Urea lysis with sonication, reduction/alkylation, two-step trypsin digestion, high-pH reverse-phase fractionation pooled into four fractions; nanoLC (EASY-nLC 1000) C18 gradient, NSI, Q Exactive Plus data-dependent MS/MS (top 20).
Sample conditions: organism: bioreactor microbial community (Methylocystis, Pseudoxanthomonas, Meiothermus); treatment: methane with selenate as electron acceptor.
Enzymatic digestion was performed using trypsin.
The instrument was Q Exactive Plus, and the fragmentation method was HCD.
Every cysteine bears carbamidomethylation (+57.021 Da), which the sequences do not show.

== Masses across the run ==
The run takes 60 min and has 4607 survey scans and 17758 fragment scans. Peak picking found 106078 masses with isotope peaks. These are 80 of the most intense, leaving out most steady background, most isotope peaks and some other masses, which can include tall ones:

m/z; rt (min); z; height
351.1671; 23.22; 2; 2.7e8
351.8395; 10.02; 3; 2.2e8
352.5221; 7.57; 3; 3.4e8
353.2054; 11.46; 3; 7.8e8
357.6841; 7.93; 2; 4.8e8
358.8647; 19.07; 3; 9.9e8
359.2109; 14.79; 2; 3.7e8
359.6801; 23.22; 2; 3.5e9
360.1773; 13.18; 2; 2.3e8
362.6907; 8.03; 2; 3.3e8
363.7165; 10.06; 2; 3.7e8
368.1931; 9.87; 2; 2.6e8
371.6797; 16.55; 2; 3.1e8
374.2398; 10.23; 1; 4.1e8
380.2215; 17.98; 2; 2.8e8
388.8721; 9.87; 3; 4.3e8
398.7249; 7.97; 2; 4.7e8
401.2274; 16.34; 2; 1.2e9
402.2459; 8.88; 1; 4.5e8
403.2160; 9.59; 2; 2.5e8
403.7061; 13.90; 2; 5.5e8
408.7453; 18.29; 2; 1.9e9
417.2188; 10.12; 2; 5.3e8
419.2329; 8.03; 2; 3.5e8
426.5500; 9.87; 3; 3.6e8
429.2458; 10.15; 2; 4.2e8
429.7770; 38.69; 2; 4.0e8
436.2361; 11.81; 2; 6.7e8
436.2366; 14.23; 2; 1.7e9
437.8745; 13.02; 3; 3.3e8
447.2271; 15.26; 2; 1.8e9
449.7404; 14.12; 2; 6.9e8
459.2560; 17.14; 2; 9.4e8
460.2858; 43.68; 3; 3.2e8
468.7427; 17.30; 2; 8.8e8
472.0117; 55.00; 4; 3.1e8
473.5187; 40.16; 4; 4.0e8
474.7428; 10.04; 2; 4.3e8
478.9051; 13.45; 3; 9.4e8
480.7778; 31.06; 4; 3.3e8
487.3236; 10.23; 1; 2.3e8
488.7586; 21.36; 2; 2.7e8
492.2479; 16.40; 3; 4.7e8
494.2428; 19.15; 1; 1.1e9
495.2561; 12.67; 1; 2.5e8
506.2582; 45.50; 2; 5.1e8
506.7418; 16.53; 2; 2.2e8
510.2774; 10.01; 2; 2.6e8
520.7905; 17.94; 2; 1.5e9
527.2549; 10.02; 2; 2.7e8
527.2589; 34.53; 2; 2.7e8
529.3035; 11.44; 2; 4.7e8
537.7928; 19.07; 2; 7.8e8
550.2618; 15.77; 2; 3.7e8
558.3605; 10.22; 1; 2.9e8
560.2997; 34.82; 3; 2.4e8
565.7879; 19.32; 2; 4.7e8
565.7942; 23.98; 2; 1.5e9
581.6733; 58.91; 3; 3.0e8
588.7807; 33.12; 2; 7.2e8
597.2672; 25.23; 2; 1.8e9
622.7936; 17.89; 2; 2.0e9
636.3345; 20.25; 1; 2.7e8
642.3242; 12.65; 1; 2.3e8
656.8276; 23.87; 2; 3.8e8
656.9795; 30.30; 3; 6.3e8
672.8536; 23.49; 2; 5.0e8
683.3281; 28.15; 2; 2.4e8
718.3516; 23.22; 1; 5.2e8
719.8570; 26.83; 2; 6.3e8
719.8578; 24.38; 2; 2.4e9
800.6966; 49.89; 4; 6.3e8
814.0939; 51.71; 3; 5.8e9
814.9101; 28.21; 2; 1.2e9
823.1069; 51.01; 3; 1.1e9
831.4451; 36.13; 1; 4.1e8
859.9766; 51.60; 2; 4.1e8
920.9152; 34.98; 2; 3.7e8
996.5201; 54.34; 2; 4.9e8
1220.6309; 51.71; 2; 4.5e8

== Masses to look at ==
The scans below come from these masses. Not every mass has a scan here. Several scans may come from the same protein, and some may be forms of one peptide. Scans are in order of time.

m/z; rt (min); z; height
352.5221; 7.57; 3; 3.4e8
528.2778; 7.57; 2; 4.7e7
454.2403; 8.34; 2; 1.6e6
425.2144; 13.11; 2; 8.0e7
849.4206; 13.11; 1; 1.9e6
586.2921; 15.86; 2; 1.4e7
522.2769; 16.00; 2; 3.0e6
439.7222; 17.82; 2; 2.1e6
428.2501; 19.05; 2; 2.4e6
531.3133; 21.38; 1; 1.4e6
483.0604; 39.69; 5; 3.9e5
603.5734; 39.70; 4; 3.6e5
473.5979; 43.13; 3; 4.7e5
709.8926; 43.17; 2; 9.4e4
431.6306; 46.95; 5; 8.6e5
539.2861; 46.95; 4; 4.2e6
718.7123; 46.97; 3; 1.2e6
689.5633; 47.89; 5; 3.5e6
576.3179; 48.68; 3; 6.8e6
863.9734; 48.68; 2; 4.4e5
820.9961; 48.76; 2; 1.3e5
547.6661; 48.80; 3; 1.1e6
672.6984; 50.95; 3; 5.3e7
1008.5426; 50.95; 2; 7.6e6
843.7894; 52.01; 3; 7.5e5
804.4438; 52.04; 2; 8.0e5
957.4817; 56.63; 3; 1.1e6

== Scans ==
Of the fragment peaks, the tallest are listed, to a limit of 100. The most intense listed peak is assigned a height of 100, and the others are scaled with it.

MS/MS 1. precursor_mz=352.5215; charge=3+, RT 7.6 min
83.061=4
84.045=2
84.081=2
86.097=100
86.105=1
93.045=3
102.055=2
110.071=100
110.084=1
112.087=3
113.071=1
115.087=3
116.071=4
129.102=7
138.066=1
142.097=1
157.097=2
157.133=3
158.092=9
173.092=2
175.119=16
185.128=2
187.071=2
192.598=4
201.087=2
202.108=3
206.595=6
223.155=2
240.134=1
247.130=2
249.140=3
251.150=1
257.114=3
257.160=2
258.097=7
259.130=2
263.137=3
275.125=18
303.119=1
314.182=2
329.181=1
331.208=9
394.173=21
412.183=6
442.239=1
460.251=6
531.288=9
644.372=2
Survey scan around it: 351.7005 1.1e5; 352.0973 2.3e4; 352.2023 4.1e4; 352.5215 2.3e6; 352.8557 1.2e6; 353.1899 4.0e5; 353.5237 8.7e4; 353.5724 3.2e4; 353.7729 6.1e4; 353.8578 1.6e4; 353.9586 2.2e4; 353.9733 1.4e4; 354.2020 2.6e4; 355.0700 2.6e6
Interpreted peaks: immonium E-H2O at 84.045; immonium L/I at 86.097; immonium E at 102.055; immonium H at 110.071; immonium R-NH3 at 112.087; internal GV-CO at 129.102; b2++ at 138.066; internal GV at 157.097; internal LA-CO at 157.133; y1-NH3+ at 158.092; internal AE-CO at 173.092; y1+ at 175.119; internal LA at 185.128; internal EG at 187.071; internal AE at 201.087; b3++ at 206.595; internal HL-CO at 223.155; a2+ at 247.130; internal HL at 251.150; b2-H2O+ at 257.114; y2-NH3+ at 257.160; b4++ at 263.137; b2+ at 275.125; y3-NH3+ at 314.182; y3+ at 331.208; b3-H2O+ at 394.173; b3+ at 412.183; y4-H2O+ at 442.239; y4+ at 460.251; y5+ at 531.288; y6+ at 644.372
Assignment: HHHLAEGVR
Match probability: 99%
From: Serine--glyoxylate aminotransferase (EHO51_12220, A0A3G8M626, Methylocystis rosea)

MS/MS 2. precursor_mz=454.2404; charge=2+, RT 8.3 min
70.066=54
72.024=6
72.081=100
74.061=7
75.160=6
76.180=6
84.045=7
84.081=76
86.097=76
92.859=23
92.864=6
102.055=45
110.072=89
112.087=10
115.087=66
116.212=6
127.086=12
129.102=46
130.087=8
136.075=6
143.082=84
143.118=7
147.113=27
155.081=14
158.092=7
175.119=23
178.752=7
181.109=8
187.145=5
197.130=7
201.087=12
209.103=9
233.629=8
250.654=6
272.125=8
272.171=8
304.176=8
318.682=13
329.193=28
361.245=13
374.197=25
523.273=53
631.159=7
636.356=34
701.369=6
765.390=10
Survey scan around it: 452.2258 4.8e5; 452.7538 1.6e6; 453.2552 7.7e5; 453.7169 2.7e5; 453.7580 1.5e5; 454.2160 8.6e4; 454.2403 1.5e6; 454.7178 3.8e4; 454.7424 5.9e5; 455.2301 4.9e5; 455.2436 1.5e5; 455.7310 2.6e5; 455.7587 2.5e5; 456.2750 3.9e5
Interpreted peaks: immonium P at 70.066; immonium E-H2O at 84.045; immonium L/I at 86.097; immonium E at 102.055; immonium H at 110.072; immonium R-NH3 at 112.087; a2+ at 115.087; internal GP-CO at 127.086; b2+ at 143.082; internal GP at 155.081; y1-NH3+ at 158.092; y1+ at 175.119; internal AE at 201.087; y4++ at 233.629; b3+ at 272.125; y2+ at 272.171; y6++ at 318.682; y3+ at 329.193; y7-H2O++ at 374.197; y5+ at 523.273; y6+ at 636.356
Assignment: AAELGHGPR
Match probability: 99%
From: NADP-dependent oxidoreductase (LMG27198_06920, A0A9W6LQM0, Methylocystis echinoides)

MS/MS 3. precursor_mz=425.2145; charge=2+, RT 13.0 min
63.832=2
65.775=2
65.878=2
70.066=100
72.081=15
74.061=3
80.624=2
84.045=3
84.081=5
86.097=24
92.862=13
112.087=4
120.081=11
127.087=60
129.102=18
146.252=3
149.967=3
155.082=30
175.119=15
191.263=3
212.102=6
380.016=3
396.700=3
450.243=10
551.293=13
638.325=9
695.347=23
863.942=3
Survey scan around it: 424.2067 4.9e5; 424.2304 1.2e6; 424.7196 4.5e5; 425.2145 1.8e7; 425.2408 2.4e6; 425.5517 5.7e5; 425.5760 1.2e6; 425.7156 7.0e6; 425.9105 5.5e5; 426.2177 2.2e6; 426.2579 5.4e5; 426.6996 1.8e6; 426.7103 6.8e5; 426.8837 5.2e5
Interpreted peaks: immonium P at 70.066; immonium T at 74.061; immonium R-NH3 at 112.087; immonium F at 120.081; a2+ at 127.087; b2+ at 155.082; y1+ at 175.119; b3+ at 212.102; y8++ at 396.700; y4+ at 450.243; y5+ at 551.293; y6+ at 638.325; y7+ at 695.347
Assignment: GPGSTFAGR
Match probability: 99%
From: TonB-dependent receptor plug domain-containing protein (F7D13_08010, A0ABX6ELA2, Methylocystis rosea)

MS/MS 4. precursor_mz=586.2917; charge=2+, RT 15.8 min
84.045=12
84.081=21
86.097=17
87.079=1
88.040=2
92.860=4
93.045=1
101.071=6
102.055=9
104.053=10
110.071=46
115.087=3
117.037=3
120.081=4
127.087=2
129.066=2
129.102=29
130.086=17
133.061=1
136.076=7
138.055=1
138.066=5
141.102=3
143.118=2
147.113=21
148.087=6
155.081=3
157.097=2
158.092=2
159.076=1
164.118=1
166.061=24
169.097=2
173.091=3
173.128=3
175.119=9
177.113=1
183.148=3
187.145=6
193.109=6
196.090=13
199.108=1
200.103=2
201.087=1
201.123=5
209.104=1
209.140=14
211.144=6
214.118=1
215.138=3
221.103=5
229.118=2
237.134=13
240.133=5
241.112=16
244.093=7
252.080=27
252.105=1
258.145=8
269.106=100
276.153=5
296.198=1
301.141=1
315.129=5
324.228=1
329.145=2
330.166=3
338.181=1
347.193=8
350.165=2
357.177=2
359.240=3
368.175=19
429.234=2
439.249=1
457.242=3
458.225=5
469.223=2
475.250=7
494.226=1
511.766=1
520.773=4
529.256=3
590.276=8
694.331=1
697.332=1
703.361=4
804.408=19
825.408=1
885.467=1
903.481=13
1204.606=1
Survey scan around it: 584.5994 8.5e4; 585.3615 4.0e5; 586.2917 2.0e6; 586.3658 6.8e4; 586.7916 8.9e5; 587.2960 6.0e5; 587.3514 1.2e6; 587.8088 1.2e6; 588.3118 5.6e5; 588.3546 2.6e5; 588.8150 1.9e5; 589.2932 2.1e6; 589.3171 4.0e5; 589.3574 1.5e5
Interpreted peaks: none made
Assignment: unknown

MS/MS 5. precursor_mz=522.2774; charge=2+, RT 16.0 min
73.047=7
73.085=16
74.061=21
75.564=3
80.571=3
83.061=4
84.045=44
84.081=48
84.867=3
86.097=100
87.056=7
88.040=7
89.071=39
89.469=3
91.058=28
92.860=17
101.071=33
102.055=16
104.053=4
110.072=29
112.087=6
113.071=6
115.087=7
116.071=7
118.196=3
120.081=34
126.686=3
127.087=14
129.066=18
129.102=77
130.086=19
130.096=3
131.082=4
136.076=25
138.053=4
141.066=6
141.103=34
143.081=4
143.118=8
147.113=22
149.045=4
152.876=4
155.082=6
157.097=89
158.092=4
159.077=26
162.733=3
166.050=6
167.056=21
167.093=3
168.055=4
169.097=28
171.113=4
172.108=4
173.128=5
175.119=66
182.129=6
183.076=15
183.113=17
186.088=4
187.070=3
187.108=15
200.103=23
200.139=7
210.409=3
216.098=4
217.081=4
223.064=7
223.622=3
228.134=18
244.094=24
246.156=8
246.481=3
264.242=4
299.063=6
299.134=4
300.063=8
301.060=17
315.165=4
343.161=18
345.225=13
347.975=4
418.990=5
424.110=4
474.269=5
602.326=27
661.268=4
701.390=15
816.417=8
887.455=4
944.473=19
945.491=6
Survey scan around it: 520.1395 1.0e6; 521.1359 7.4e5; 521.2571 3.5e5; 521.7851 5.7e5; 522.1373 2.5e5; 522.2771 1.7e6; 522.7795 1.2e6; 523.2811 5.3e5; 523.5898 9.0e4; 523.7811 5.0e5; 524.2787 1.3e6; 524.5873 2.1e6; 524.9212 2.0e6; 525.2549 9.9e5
Interpreted peaks: immonium E-H2O at 84.045; immonium D at 88.040; immonium Q at 101.071; immonium E at 102.055; immonium R-NH3 at 112.087; a2+ at 129.102; b2+ at 157.097; y1-NH3+ at 158.092; y1+ at 175.119; a3+ at 200.139; b3+ at 228.134; internal GAD at 244.094; y2+ at 246.156; a4+ at 315.165; b4+ at 343.161; y3+ at 345.225; y4+ at 474.269; y5+ at 602.326; y6+ at 701.390; y7+ at 816.417; y8+ at 887.455; y9+ at 944.473
Assignment: VGADVQEVAR
Match probability: 99%
From: UDP-glucose 6-dehydrogenase (ugdH, A0A9W6LQQ2, Methylocystis echinoides)

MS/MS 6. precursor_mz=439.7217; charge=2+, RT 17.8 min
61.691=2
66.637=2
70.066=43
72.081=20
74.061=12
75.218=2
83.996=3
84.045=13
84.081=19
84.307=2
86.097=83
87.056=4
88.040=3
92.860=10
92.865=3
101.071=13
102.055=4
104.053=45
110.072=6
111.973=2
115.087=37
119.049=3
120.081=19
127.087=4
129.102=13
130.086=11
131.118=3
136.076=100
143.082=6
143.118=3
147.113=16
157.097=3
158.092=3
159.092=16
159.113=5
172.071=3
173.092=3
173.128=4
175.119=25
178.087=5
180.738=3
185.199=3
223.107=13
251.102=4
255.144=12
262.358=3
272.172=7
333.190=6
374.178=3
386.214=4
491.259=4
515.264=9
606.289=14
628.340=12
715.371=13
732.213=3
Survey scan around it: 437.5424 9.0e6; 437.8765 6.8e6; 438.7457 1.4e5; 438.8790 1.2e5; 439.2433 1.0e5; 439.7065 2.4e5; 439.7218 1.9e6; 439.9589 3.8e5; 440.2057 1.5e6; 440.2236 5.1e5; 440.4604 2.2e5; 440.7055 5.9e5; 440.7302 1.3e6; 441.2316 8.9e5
Interpreted peaks: immonium P at 70.066; immonium E-H2O at 84.045; immonium L/I at 86.097; immonium N at 87.056; immonium E at 102.055; immonium Y at 136.076; y1-NH3+ at 158.092; y1+ at 175.119; a2+ at 223.107; b2+ at 251.102; y2-NH3+ at 255.144; y2+ at 272.172; y3+ at 386.214; y5+ at 628.340; y6+ at 715.371
Assignment: YSLENPR
Match probability: 98%
From: NAD-dependent epimerase (lspL, A0A9W6LQ52, Methylocystis echinoides)

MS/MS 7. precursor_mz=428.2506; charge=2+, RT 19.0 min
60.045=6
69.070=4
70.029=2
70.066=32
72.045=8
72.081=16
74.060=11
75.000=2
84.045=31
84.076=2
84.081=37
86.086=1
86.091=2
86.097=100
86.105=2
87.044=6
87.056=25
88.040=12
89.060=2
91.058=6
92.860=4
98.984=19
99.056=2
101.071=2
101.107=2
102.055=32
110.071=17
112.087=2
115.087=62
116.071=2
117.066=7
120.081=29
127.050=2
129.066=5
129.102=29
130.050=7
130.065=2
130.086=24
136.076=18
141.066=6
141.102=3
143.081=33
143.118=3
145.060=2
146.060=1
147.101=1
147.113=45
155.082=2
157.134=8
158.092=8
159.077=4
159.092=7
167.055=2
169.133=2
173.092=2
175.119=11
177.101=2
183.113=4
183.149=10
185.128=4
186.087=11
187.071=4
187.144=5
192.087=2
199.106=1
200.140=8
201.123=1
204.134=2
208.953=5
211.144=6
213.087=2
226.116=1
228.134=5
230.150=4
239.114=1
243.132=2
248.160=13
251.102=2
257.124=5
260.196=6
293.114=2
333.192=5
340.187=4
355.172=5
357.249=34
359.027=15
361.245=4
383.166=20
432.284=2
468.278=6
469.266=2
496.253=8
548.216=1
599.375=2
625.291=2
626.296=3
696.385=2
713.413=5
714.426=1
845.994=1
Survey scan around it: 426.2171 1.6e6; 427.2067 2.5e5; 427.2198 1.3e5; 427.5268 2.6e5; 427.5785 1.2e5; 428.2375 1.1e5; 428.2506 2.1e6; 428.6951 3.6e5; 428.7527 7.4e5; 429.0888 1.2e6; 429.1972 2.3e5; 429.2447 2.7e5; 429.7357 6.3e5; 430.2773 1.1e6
Interpreted peaks: immonium P at 70.066; immonium E-H2O at 84.045; immonium K-NH3 at 84.081; immonium L/I at 86.097; immonium N at 87.056; immonium K at 101.107; immonium E at 102.055; a2+ at 115.087; y1-H2O+ at 129.102; y1-NH3+ at 130.086; b2+ at 143.081; y1+ at 147.113; b3-H2O+ at 239.114; b3+ at 257.124; y2+ at 260.196; internal LEP at 340.187; y3+ at 357.249; y4-H2O+ at 468.278; y4-NH3+ at 469.266; y5+ at 599.375; y6-NH3+ at 696.385; y6+ at 713.413
Assignment: AANLEPLK
Match probability: 60%
Competing matches: other [40%]
From: Type 4a pilus biogenesis protein PilO (pilO, A0ABX6R870, Pseudoxanthomonas mexicana), if the peptide is right

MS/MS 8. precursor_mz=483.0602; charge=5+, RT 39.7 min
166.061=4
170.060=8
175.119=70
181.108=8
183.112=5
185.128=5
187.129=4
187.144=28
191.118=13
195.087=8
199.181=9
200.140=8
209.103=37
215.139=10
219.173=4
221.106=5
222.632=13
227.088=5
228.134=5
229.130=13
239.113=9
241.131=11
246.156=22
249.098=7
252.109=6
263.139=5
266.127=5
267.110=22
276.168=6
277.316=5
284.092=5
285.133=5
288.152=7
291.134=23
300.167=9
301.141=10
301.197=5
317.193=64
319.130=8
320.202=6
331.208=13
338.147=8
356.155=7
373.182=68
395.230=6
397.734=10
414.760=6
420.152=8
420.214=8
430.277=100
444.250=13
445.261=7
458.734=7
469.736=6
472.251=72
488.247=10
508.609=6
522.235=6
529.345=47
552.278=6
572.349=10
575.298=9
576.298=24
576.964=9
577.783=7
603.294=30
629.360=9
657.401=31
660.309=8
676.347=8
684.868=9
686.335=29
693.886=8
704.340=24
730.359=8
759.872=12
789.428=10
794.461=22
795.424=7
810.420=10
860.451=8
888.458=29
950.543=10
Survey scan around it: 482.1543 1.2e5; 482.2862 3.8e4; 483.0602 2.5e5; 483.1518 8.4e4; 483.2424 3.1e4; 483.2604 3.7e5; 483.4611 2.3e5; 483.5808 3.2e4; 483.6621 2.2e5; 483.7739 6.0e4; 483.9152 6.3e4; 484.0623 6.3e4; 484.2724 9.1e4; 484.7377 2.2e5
Interpreted peaks: y1+ at 175.119; internal AH-CO at 181.108; internal LA at 185.128; internal TL-CO at 187.144; internal GH at 195.087; internal QV-CO at 200.140; internal AH at 209.103; internal TL at 215.139; internal QV at 228.134; y2-NH3+ at 229.130; internal HE-CO at 239.113; b2-NH3+ at 241.131; y2+ at 246.156; internal HE-H2O at 249.098; internal GHG at 252.109; internal HQ at 266.127; internal HE at 267.110; y3-NH3+ at 300.167; y3+ at 317.193; internal AHE at 338.147; b3-NH3+ at 356.155; b3+ at 373.182; y7++ at 397.734; y4+ at 430.277; b4+ at 472.251; y14+++ at 508.609; y5+ at 529.345; a5+ at 575.298; b10++ at 577.783; b5+ at 603.294; y12++ at 629.360; y6+ at 657.401; a6+ at 676.347; y13++ at 693.886; b6+ at 704.340; b14++ at 759.872; y7+ at 794.461; b8+ at 888.458; y9+ at 950.543
Assignment: TRDVMTLAHELGHGVHQVLAAR
Match probability: 99%
From: M3 family oligoendopeptidase (F7D13_13040, A0ABX6EJC2, Methylocystis rosea)

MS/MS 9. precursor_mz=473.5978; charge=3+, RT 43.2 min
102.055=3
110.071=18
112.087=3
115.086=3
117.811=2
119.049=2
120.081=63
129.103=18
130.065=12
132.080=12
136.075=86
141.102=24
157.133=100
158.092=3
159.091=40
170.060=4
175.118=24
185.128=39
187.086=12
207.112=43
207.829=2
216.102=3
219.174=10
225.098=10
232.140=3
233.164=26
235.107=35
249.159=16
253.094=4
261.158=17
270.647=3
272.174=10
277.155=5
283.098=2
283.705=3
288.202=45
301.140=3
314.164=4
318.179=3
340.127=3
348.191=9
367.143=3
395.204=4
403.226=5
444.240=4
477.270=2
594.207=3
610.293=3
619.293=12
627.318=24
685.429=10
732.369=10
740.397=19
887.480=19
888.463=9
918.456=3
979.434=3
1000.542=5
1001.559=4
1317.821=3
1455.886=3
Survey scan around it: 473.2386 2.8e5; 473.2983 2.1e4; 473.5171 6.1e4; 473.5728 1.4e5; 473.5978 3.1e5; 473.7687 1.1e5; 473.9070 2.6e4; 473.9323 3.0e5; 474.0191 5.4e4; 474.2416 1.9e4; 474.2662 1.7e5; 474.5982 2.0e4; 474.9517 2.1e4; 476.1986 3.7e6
Interpreted peaks: immonium H at 110.071; immonium R-NH3 at 112.087; immonium F at 120.081; immonium Y at 136.075; a2+ at 157.133; y1-NH3+ at 158.092; y1+ at 175.118; b2+ at 185.128; internal AY-CO at 207.112; internal SH at 225.098; internal LF-CO at 233.164; internal AY at 235.107; internal YL-CO at 249.159; internal HD at 253.094; internal LF at 261.158; y4++ at 270.647; internal YL at 277.155; y2+ at 288.202; y5++ at 314.164; internal SHD at 340.127; internal LAY at 348.191; y3+ at 403.226; y7++ at 444.240; y5-NH3+ at 610.293; y5+ at 627.318; y6+ at 740.397; y7+ at 887.480
Assignment: ALAYLFISHDLR
Match probability: 98%
From: ABC transporter ATP-binding protein (LMG27198_19180, A0A9W6GU44, Methylocystis echinoides)

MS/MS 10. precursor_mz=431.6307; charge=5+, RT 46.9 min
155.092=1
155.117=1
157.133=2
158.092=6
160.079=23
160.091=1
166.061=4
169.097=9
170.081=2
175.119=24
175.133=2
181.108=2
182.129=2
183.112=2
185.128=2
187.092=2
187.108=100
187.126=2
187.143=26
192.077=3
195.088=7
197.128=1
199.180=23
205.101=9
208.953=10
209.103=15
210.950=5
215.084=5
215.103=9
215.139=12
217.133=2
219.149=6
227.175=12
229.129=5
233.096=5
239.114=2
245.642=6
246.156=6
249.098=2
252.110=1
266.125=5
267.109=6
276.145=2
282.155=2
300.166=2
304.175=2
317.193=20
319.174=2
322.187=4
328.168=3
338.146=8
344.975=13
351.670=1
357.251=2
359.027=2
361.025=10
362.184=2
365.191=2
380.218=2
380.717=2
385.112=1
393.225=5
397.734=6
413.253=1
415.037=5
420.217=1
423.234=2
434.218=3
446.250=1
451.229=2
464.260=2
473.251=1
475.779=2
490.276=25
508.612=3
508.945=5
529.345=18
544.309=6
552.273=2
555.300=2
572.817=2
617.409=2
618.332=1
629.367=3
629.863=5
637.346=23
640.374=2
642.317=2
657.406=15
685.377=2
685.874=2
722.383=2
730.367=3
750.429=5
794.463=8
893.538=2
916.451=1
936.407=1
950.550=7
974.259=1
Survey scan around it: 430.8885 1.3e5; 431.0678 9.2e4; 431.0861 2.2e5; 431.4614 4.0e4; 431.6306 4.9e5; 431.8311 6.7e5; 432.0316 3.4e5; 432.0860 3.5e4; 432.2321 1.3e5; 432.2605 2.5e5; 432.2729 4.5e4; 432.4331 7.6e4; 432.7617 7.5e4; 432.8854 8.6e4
Against scan 8, the neutral mass is about 257.15 Da lighter. Shared peaks include scan 8's y3+, y5+, y6+, y7+, y7++, y9+, y12++ and y14+++. Moved by the same mass: scan 8's b4+ to 215.103 (b2+ here).
Interpreted peaks: y1-NH3+ at 158.092; y1+ at 175.119; a2+ at 187.108; b2+ at 215.103; y2-NH3+ at 229.129; y2+ at 246.156; internal GHG at 252.110; y3-NH3+ at 300.166; y3+ at 317.193; internal LAH at 322.187; internal AHE at 338.146; internal VHQ at 365.191; y7++ at 397.734; y4-NH3+ at 413.253; internal TLAH at 423.234; internal LAHE at 451.229; internal VHQV at 464.260; y9++ at 475.779; y14+++ at 508.612; y5+ at 529.345; y10++ at 544.309; y11++ at 572.817; y12++ at 629.367; y6-NH3+ at 640.374; y6+ at 657.406; y13-NH3++ at 685.377; y13-NH3++ isotope at 685.874; y7+ at 794.463; y8+ at 893.538; y9+ at 950.550
Assignment: DVMTLAHELGHGVHQVLAAR
Match probability: 99%
From: M3 family oligoendopeptidase (F7D13_13040, A0ABX6EJC2, Methylocystis rosea)

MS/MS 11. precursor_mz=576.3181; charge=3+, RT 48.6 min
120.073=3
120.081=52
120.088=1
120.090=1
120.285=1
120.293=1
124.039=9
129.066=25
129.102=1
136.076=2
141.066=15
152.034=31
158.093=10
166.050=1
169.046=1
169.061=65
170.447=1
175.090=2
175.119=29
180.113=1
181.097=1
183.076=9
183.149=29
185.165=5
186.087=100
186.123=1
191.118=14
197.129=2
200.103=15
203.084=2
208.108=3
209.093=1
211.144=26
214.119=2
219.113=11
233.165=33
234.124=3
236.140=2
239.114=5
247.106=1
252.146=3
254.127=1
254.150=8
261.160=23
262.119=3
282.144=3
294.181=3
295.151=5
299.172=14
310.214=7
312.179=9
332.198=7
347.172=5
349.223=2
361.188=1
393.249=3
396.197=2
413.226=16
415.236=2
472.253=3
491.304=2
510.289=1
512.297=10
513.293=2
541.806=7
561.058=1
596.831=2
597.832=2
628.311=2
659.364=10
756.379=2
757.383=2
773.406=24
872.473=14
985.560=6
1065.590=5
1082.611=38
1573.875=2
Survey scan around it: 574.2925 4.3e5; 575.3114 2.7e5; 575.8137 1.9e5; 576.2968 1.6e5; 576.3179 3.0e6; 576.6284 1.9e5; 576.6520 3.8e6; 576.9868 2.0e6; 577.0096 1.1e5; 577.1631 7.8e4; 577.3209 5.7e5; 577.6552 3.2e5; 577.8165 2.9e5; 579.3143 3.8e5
Interpreted peaks: immonium F at 120.081; a2+ at 158.093; b2-NH3+ at 169.061; y1+ at 175.119; internal PL-CO at 183.149; b2+ at 186.087; internal VN-CO at 186.123; internal FA-CO at 191.118; internal AQ at 200.103; internal PL at 211.144; internal VN at 214.119; internal FA at 219.113; internal LF-CO at 233.165; internal NF-CO at 234.124; internal TH at 239.114; internal LF at 261.160; internal NF at 262.119; b3-NH3+ at 282.144; y2-NH3+ at 295.151; b3+ at 299.172; internal PLV at 310.214; y2+ at 312.179; internal LFA at 332.198; internal FAQ at 347.172; internal VNF at 361.188; y3-NH3+ at 396.197; y3+ at 413.226; y4+ at 512.297; y9++ at 541.806; y10-H2O++ at 596.831; b6-NH3+ at 628.311; y5+ at 659.364; y6-NH3+ at 756.379; y6+ at 773.406; y7+ at 872.473; y8+ at 985.560; y9-NH3+ at 1065.590; y9+ at 1082.611
Assignment: GQLFAQPLVNFVTHR
Match probability: 99%
From: Uncharacterized protein (LMG27198_12820, A0A9W6GSW3, Methylocystis echinoides)

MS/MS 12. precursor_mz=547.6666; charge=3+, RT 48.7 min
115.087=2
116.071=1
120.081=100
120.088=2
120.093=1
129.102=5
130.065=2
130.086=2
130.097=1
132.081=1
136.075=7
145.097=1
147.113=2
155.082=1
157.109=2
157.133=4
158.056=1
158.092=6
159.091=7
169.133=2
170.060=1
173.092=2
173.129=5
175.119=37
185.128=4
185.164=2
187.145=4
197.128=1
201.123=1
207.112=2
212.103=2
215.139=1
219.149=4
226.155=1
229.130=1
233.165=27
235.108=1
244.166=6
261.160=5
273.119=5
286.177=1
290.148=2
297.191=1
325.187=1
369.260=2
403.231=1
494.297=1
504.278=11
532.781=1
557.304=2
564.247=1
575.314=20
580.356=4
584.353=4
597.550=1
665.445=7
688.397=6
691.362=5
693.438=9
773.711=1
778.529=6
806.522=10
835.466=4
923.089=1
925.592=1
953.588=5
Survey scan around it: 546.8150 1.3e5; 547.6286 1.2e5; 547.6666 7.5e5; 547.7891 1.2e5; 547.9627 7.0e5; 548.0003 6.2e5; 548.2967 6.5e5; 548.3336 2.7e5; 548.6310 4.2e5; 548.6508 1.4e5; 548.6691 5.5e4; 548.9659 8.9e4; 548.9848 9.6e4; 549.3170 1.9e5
Interpreted peaks: immonium F at 120.081; internal AT-CO at 145.097; internal PG at 155.082; y1-H2O+ at 157.109; internal LA-CO at 157.133; y1-NH3+ at 158.092; internal AT at 173.092; y1+ at 175.119; internal LA at 185.128; a2+ at 185.164; internal TI-CO at 187.145; internal TI-H2O at 197.128; internal PGG at 212.103; internal TI at 215.139; internal IF-CO at 233.165; internal IF at 261.160; y2-NH3+ at 273.119; internal LAT at 286.177; y2+ at 290.148; internal PGGL at 325.187; b3+ at 369.260; y3+ at 403.231; y4+ at 504.278; y5-H2O+ at 557.304; y5+ at 575.314; b6+ at 580.356; a7+ at 665.445; y6+ at 688.397; b7+ at 693.438; a8+ at 778.529; b8+ at 806.522; y7+ at 835.466; a9+ at 925.592; b9+ at 953.588
Assignment: LVRPGGLIFLATIDR
Match probability: 99%
From: Ubiquinone biosynthesis O-methyltransferase (ubiG, A0A9W6GVB2, Methylocystis echinoides)

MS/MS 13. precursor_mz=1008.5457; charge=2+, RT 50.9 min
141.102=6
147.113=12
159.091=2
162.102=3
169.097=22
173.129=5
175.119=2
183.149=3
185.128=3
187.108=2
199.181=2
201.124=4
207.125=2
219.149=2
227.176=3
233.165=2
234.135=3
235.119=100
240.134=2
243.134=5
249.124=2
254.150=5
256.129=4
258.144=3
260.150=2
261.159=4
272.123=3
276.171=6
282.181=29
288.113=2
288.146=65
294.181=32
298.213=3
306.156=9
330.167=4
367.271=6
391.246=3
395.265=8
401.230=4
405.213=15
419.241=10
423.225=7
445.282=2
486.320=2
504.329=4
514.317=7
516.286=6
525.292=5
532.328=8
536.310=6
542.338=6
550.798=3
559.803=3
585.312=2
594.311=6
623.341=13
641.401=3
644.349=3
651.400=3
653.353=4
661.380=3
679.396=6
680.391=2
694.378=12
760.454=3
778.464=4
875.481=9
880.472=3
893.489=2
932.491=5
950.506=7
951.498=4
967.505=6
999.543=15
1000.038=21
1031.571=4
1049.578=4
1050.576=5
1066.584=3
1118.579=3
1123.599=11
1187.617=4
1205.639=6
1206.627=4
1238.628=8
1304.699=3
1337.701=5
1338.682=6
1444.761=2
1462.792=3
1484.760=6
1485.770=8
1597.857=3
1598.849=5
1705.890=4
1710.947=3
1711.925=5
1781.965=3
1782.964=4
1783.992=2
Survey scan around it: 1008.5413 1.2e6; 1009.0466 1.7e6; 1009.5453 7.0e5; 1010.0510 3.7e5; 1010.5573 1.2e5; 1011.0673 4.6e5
Interpreted peaks: internal PA-CO at 141.102; y1+ at 147.113; internal PA at 169.097; internal SL-CO at 173.129; internal AL at 185.128; internal VS at 187.108; internal LL-CO at 199.181; internal SL at 201.124; a2+ at 207.125; internal LL at 227.176; internal LF-CO at 233.165; b2+ at 235.119; internal SVA-H2O at 240.134; internal LE at 243.134; internal SVA at 258.144; internal LF at 261.159; internal VDG at 272.123; y2-H2O+ at 276.171; internal PAL at 282.181; b3-H2O+ at 288.146; y2+ at 294.181; internal ALL at 298.213; b3+ at 306.156; internal SLE at 330.167; a4+ at 391.246; internal PALL at 395.265; b4-H2O+ at 401.230; y3-H2O+ at 405.213; b4+ at 419.241; y3+ at 423.225; internal ALLF at 445.282; a5+ at 504.329; b5-H2O+ at 514.317; b10-H2O++ at 516.286; b10++ at 525.292; b5+ at 532.328; y4+ at 536.310; internal PALLF at 542.338; b11-H2O++ at 559.803; y5+ at 623.341; internal PALLFV at 641.401; a6+ at 651.400; b6-H2O+ at 661.380; b6+ at 679.396; y6+ at 694.378; b7-H2O+ at 760.454; b7+ at 778.464; b8-H2O+ at 875.481; y8+ at 880.472; b8+ at 893.489; b9-H2O+ at 932.491; b9+ at 950.506; y9+ at 967.505; parent-H2O++ at 999.543; parent-NH3++ at 1000.038; b10-H2O+ at 1031.571; b10+ at 1049.578; b10+ isotope at 1050.576; y10+ at 1066.584; y11+ at 1123.599; b12-H2O+ at 1205.639; y12+ at 1238.628; b13-H2O+ at 1304.699; y13+ at 1337.701; b15-H2O+ at 1462.792; y14+ at 1484.760; y14+ isotope at 1485.770; y15+ at 1597.857; y15+ isotope at 1598.849; y16+ at 1710.947; y17+ at 1781.965; y17+ isotope at 1782.964
Assignment: HPALLFVDGVSSVASLEFK
Match probability: 99%
From: Serine--glyoxylate aminotransferase (EHO51_12220, A0A3G8M626, Methylocystis rosea)

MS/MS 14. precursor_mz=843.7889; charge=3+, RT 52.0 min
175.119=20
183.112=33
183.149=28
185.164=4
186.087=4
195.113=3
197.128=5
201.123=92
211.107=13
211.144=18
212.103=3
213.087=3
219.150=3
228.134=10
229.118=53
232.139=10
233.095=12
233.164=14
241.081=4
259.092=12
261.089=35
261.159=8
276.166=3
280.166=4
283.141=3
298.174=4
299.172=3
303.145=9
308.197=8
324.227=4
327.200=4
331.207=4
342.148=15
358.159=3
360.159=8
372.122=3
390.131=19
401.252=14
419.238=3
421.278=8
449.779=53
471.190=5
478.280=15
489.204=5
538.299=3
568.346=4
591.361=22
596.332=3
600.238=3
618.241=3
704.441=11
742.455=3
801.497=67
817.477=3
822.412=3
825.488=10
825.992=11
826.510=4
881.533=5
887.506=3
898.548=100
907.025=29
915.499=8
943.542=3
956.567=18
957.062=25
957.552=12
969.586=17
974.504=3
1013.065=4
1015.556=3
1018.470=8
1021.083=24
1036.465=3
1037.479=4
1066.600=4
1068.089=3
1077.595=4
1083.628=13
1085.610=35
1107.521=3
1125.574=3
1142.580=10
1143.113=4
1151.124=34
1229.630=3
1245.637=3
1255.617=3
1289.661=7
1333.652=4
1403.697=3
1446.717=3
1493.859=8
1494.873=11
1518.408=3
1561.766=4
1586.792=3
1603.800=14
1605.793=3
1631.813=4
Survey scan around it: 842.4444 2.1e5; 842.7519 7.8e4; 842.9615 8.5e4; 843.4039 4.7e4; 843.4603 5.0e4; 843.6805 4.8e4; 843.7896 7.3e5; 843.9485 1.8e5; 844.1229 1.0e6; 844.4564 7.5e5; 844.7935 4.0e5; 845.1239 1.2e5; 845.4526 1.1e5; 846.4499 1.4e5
Interpreted peaks: y1+ at 175.119; a2+ at 201.123; b2-H2O+ at 211.107; b2+ at 229.118; y2+ at 232.139; internal PLS-H2O at 280.166; internal NAP at 283.141; internal PLS at 298.174; internal LNA at 299.172; internal PPL at 308.197; y3+ at 331.207; b3-H2O+ at 342.148; b3+ at 360.159; internal MEE-H2O at 372.122; internal MEE at 390.131; b4-H2O+ at 471.190; y4+ at 478.280; b4+ at 489.204; b5-H2O+ at 600.238; b5+ at 618.241; y17++ at 956.567; y17++ isotope at 957.062; y18++ at 1021.083; y19++ at 1085.610; y20++ at 1151.124
Assignment: EVMEEIYRPLSLNAPPLVFVGR
Match probability: 90%
From: UDP-glucose 6-dehydrogenase (ugdH, A0A9W6LQQ2, Methylocystis echinoides)

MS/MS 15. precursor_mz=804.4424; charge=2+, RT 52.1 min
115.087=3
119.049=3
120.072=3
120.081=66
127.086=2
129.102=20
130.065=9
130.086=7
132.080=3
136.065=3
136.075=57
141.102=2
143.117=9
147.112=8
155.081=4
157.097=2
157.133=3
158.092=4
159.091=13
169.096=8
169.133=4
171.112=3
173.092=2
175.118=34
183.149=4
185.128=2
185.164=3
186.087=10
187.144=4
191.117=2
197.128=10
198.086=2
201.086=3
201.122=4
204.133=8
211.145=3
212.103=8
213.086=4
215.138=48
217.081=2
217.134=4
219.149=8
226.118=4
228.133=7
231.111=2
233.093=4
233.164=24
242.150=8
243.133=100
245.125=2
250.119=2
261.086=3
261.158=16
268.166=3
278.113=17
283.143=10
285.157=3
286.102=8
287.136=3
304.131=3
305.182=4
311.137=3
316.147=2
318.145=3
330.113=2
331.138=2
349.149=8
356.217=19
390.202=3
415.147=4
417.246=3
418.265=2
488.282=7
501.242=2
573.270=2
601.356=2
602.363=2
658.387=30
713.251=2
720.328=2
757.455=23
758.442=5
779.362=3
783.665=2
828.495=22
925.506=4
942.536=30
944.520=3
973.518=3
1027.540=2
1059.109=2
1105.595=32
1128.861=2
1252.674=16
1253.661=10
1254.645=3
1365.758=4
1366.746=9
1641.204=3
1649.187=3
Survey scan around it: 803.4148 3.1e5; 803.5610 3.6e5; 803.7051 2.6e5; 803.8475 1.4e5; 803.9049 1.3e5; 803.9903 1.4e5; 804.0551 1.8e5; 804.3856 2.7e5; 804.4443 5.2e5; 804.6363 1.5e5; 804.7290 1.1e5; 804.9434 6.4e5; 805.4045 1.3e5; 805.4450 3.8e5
Interpreted peaks: immonium F at 120.081; internal VG-CO at 129.102; immonium Y at 136.075; internal AV-CO at 143.117; internal VG at 157.097; internal LA-CO at 157.133; y1-NH3+ at 158.092; internal AV at 171.112; y1+ at 175.118; internal LA at 185.128; internal NA at 186.087; a2+ at 215.138; internal AVG at 228.133; internal LF-CO at 233.164; internal GLA at 242.150; b2+ at 243.133; internal YN-CO at 250.119; internal LF at 261.158; internal YN at 278.113; internal FY-CO at 283.143; internal NAV at 285.157; y2-NH3+ at 287.136; internal FY at 311.137; internal YNA at 349.149; b3+ at 356.217; internal ELF at 390.202; y3+ at 417.246; y4+ at 488.282; y6+ at 658.387; y7+ at 757.455; y8+ at 828.495; y9-NH3+ at 925.506; y9+ at 942.536; y10+ at 1105.595; y11+ at 1252.674; y12+ at 1365.758
Assignment: LELFYNAVGLAIER
Match probability: 99%
From: Nitrogen fixation protein (LMG27198_30880, A0A9W6GW87, Methylocystis echinoides)

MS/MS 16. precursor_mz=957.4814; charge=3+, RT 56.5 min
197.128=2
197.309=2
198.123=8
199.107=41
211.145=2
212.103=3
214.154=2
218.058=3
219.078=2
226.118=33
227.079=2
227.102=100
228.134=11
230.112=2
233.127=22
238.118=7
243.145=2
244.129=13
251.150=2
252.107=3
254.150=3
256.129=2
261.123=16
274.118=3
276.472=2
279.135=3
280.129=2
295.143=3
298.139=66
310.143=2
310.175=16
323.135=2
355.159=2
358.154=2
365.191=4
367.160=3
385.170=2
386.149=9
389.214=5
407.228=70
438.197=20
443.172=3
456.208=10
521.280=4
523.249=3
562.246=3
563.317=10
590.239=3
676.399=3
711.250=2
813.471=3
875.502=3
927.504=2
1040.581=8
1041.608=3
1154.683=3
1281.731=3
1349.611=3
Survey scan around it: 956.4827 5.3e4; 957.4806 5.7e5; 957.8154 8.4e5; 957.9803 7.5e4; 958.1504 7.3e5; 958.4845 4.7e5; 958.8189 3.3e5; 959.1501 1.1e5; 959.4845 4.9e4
Interpreted peaks: a3+ at 228.134; b3-H2O+ at 238.118; internal GVP at 254.150; b3+ at 256.129; internal PQ[+0.9840]A at 298.139; y2+ at 310.175; internal LNH at 365.191; b4-H2O+ at 367.160; b4+ at 385.170; internal PQC at 386.149; y3+ at 407.228; b5-H2O+ at 438.197; internal PQCG at 443.172; b5+ at 456.208; internal PQ[+0.9840]APQ at 523.249; y5+ at 563.317; internal PQCGF at 590.239; y6+ at 676.399; y8+ at 927.504; y9+ at 1040.581; y11+ at 1281.731
Assignment: GTPQ[+0.9840]APQCGFSMQVVQILNHLGVPYK
Match probability: 90%
From: Glutaredoxin (grlA, A0A9W6GQR8, Methylocystis echinoides)

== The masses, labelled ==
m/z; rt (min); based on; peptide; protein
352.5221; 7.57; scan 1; HHHLAEGVR; Serine--glyoxylate aminotransferase (A0A3G8M626)
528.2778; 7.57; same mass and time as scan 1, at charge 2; HHHLAEGVR; Serine--glyoxylate aminotransferase (A0A3G8M626)
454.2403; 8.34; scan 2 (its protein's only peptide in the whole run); AAELGHGPR; NADP-dependent oxidoreductase (A0A9W6LQM0) (rests on one peptide)
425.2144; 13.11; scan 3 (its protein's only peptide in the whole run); GPGSTFAGR; TonB-dependent receptor plug domain-containing protein (A0ABX6ELA2) (rests on one peptide)
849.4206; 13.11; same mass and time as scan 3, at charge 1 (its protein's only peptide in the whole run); GPGSTFAGR; TonB-dependent receptor plug domain-containing protein (A0ABX6ELA2) (rests on one peptide)
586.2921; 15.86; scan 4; unlabelled; -
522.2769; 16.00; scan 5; VGADVQEVAR; ugdH
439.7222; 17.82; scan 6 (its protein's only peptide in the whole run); YSLENPR; lspL (rests on one peptide)
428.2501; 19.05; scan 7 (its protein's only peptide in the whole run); AANLEPLK (uncertain); pilO, if the peptide is right (rests on one peptide)
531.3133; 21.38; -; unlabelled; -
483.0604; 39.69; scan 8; TRDVMTLAHELGHGVHQVLAAR; M3 family oligoendopeptidase (A0ABX6EJC2)
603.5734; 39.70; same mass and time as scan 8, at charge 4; TRDVMTLAHELGHGVHQVLAAR; M3 family oligoendopeptidase (A0ABX6EJC2)
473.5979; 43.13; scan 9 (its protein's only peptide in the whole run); ALAYLFISHDLR; ABC transporter ATP-binding protein (A0A9W6GU44) (rests on one peptide)
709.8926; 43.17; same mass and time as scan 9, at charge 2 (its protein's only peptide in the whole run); ALAYLFISHDLR; ABC transporter ATP-binding protein (A0A9W6GU44) (rests on one peptide)
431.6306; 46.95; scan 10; DVMTLAHELGHGVHQVLAAR; M3 family oligoendopeptidase (A0ABX6EJC2)
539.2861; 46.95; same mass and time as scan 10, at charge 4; DVMTLAHELGHGVHQVLAAR; M3 family oligoendopeptidase (A0ABX6EJC2)
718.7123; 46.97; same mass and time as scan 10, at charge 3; DVMTLAHELGHGVHQVLAAR; M3 family oligoendopeptidase (A0ABX6EJC2)
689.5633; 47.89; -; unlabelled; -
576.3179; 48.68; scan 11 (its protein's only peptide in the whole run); GQLFAQPLVNFVTHR; Uncharacterized protein (A0A9W6GSW3) (rests on one peptide)
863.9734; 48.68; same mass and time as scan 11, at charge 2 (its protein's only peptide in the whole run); GQLFAQPLVNFVTHR; Uncharacterized protein (A0A9W6GSW3) (rests on one peptide)
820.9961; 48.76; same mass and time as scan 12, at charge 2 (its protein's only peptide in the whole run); LVRPGGLIFLATIDR; ubiG (rests on one peptide)
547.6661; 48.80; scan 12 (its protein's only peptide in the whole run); LVRPGGLIFLATIDR; ubiG (rests on one peptide)
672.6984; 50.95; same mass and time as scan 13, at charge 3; HPALLFVDGVSSVASLEFK; Serine--glyoxylate aminotransferase (A0A3G8M626)
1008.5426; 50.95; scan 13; HPALLFVDGVSSVASLEFK; Serine--glyoxylate aminotransferase (A0A3G8M626)
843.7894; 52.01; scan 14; EVMEEIYRPLSLNAPPLVFVGR; ugdH
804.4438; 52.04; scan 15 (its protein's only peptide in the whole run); LELFYNAVGLAIER; Nitrogen fixation protein (A0A9W6GW87) (rests on one peptide)
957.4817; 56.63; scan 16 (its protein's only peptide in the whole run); GTPQ[+0.9840]APQCGFSMQVVQILNHLGVPYK; grlA (rests on one peptide)

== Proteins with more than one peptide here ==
- Scans 1 and 13: 2 peptides of Serine--glyoxylate aminotransferase (EHO51_12220, A0A3G8M626, Methylocystis rosea). These scans cover residues 168-186 and 277-285 of its 397 residues.
- Scans 5 and 14: 2 peptides of UDP-glucose 6-dehydrogenase (ugdH, A0A9W6LQQ2, Methylocystis echinoides). These scans cover residues 179-200 and 231-240 of its 434 residues.
- Scans 8 and 10: 2 peptides of M3 family oligoendopeptidase (F7D13_13040, A0ABX6EJC2, Methylocystis rosea). These scans cover residues 395-416 of its 612 residues.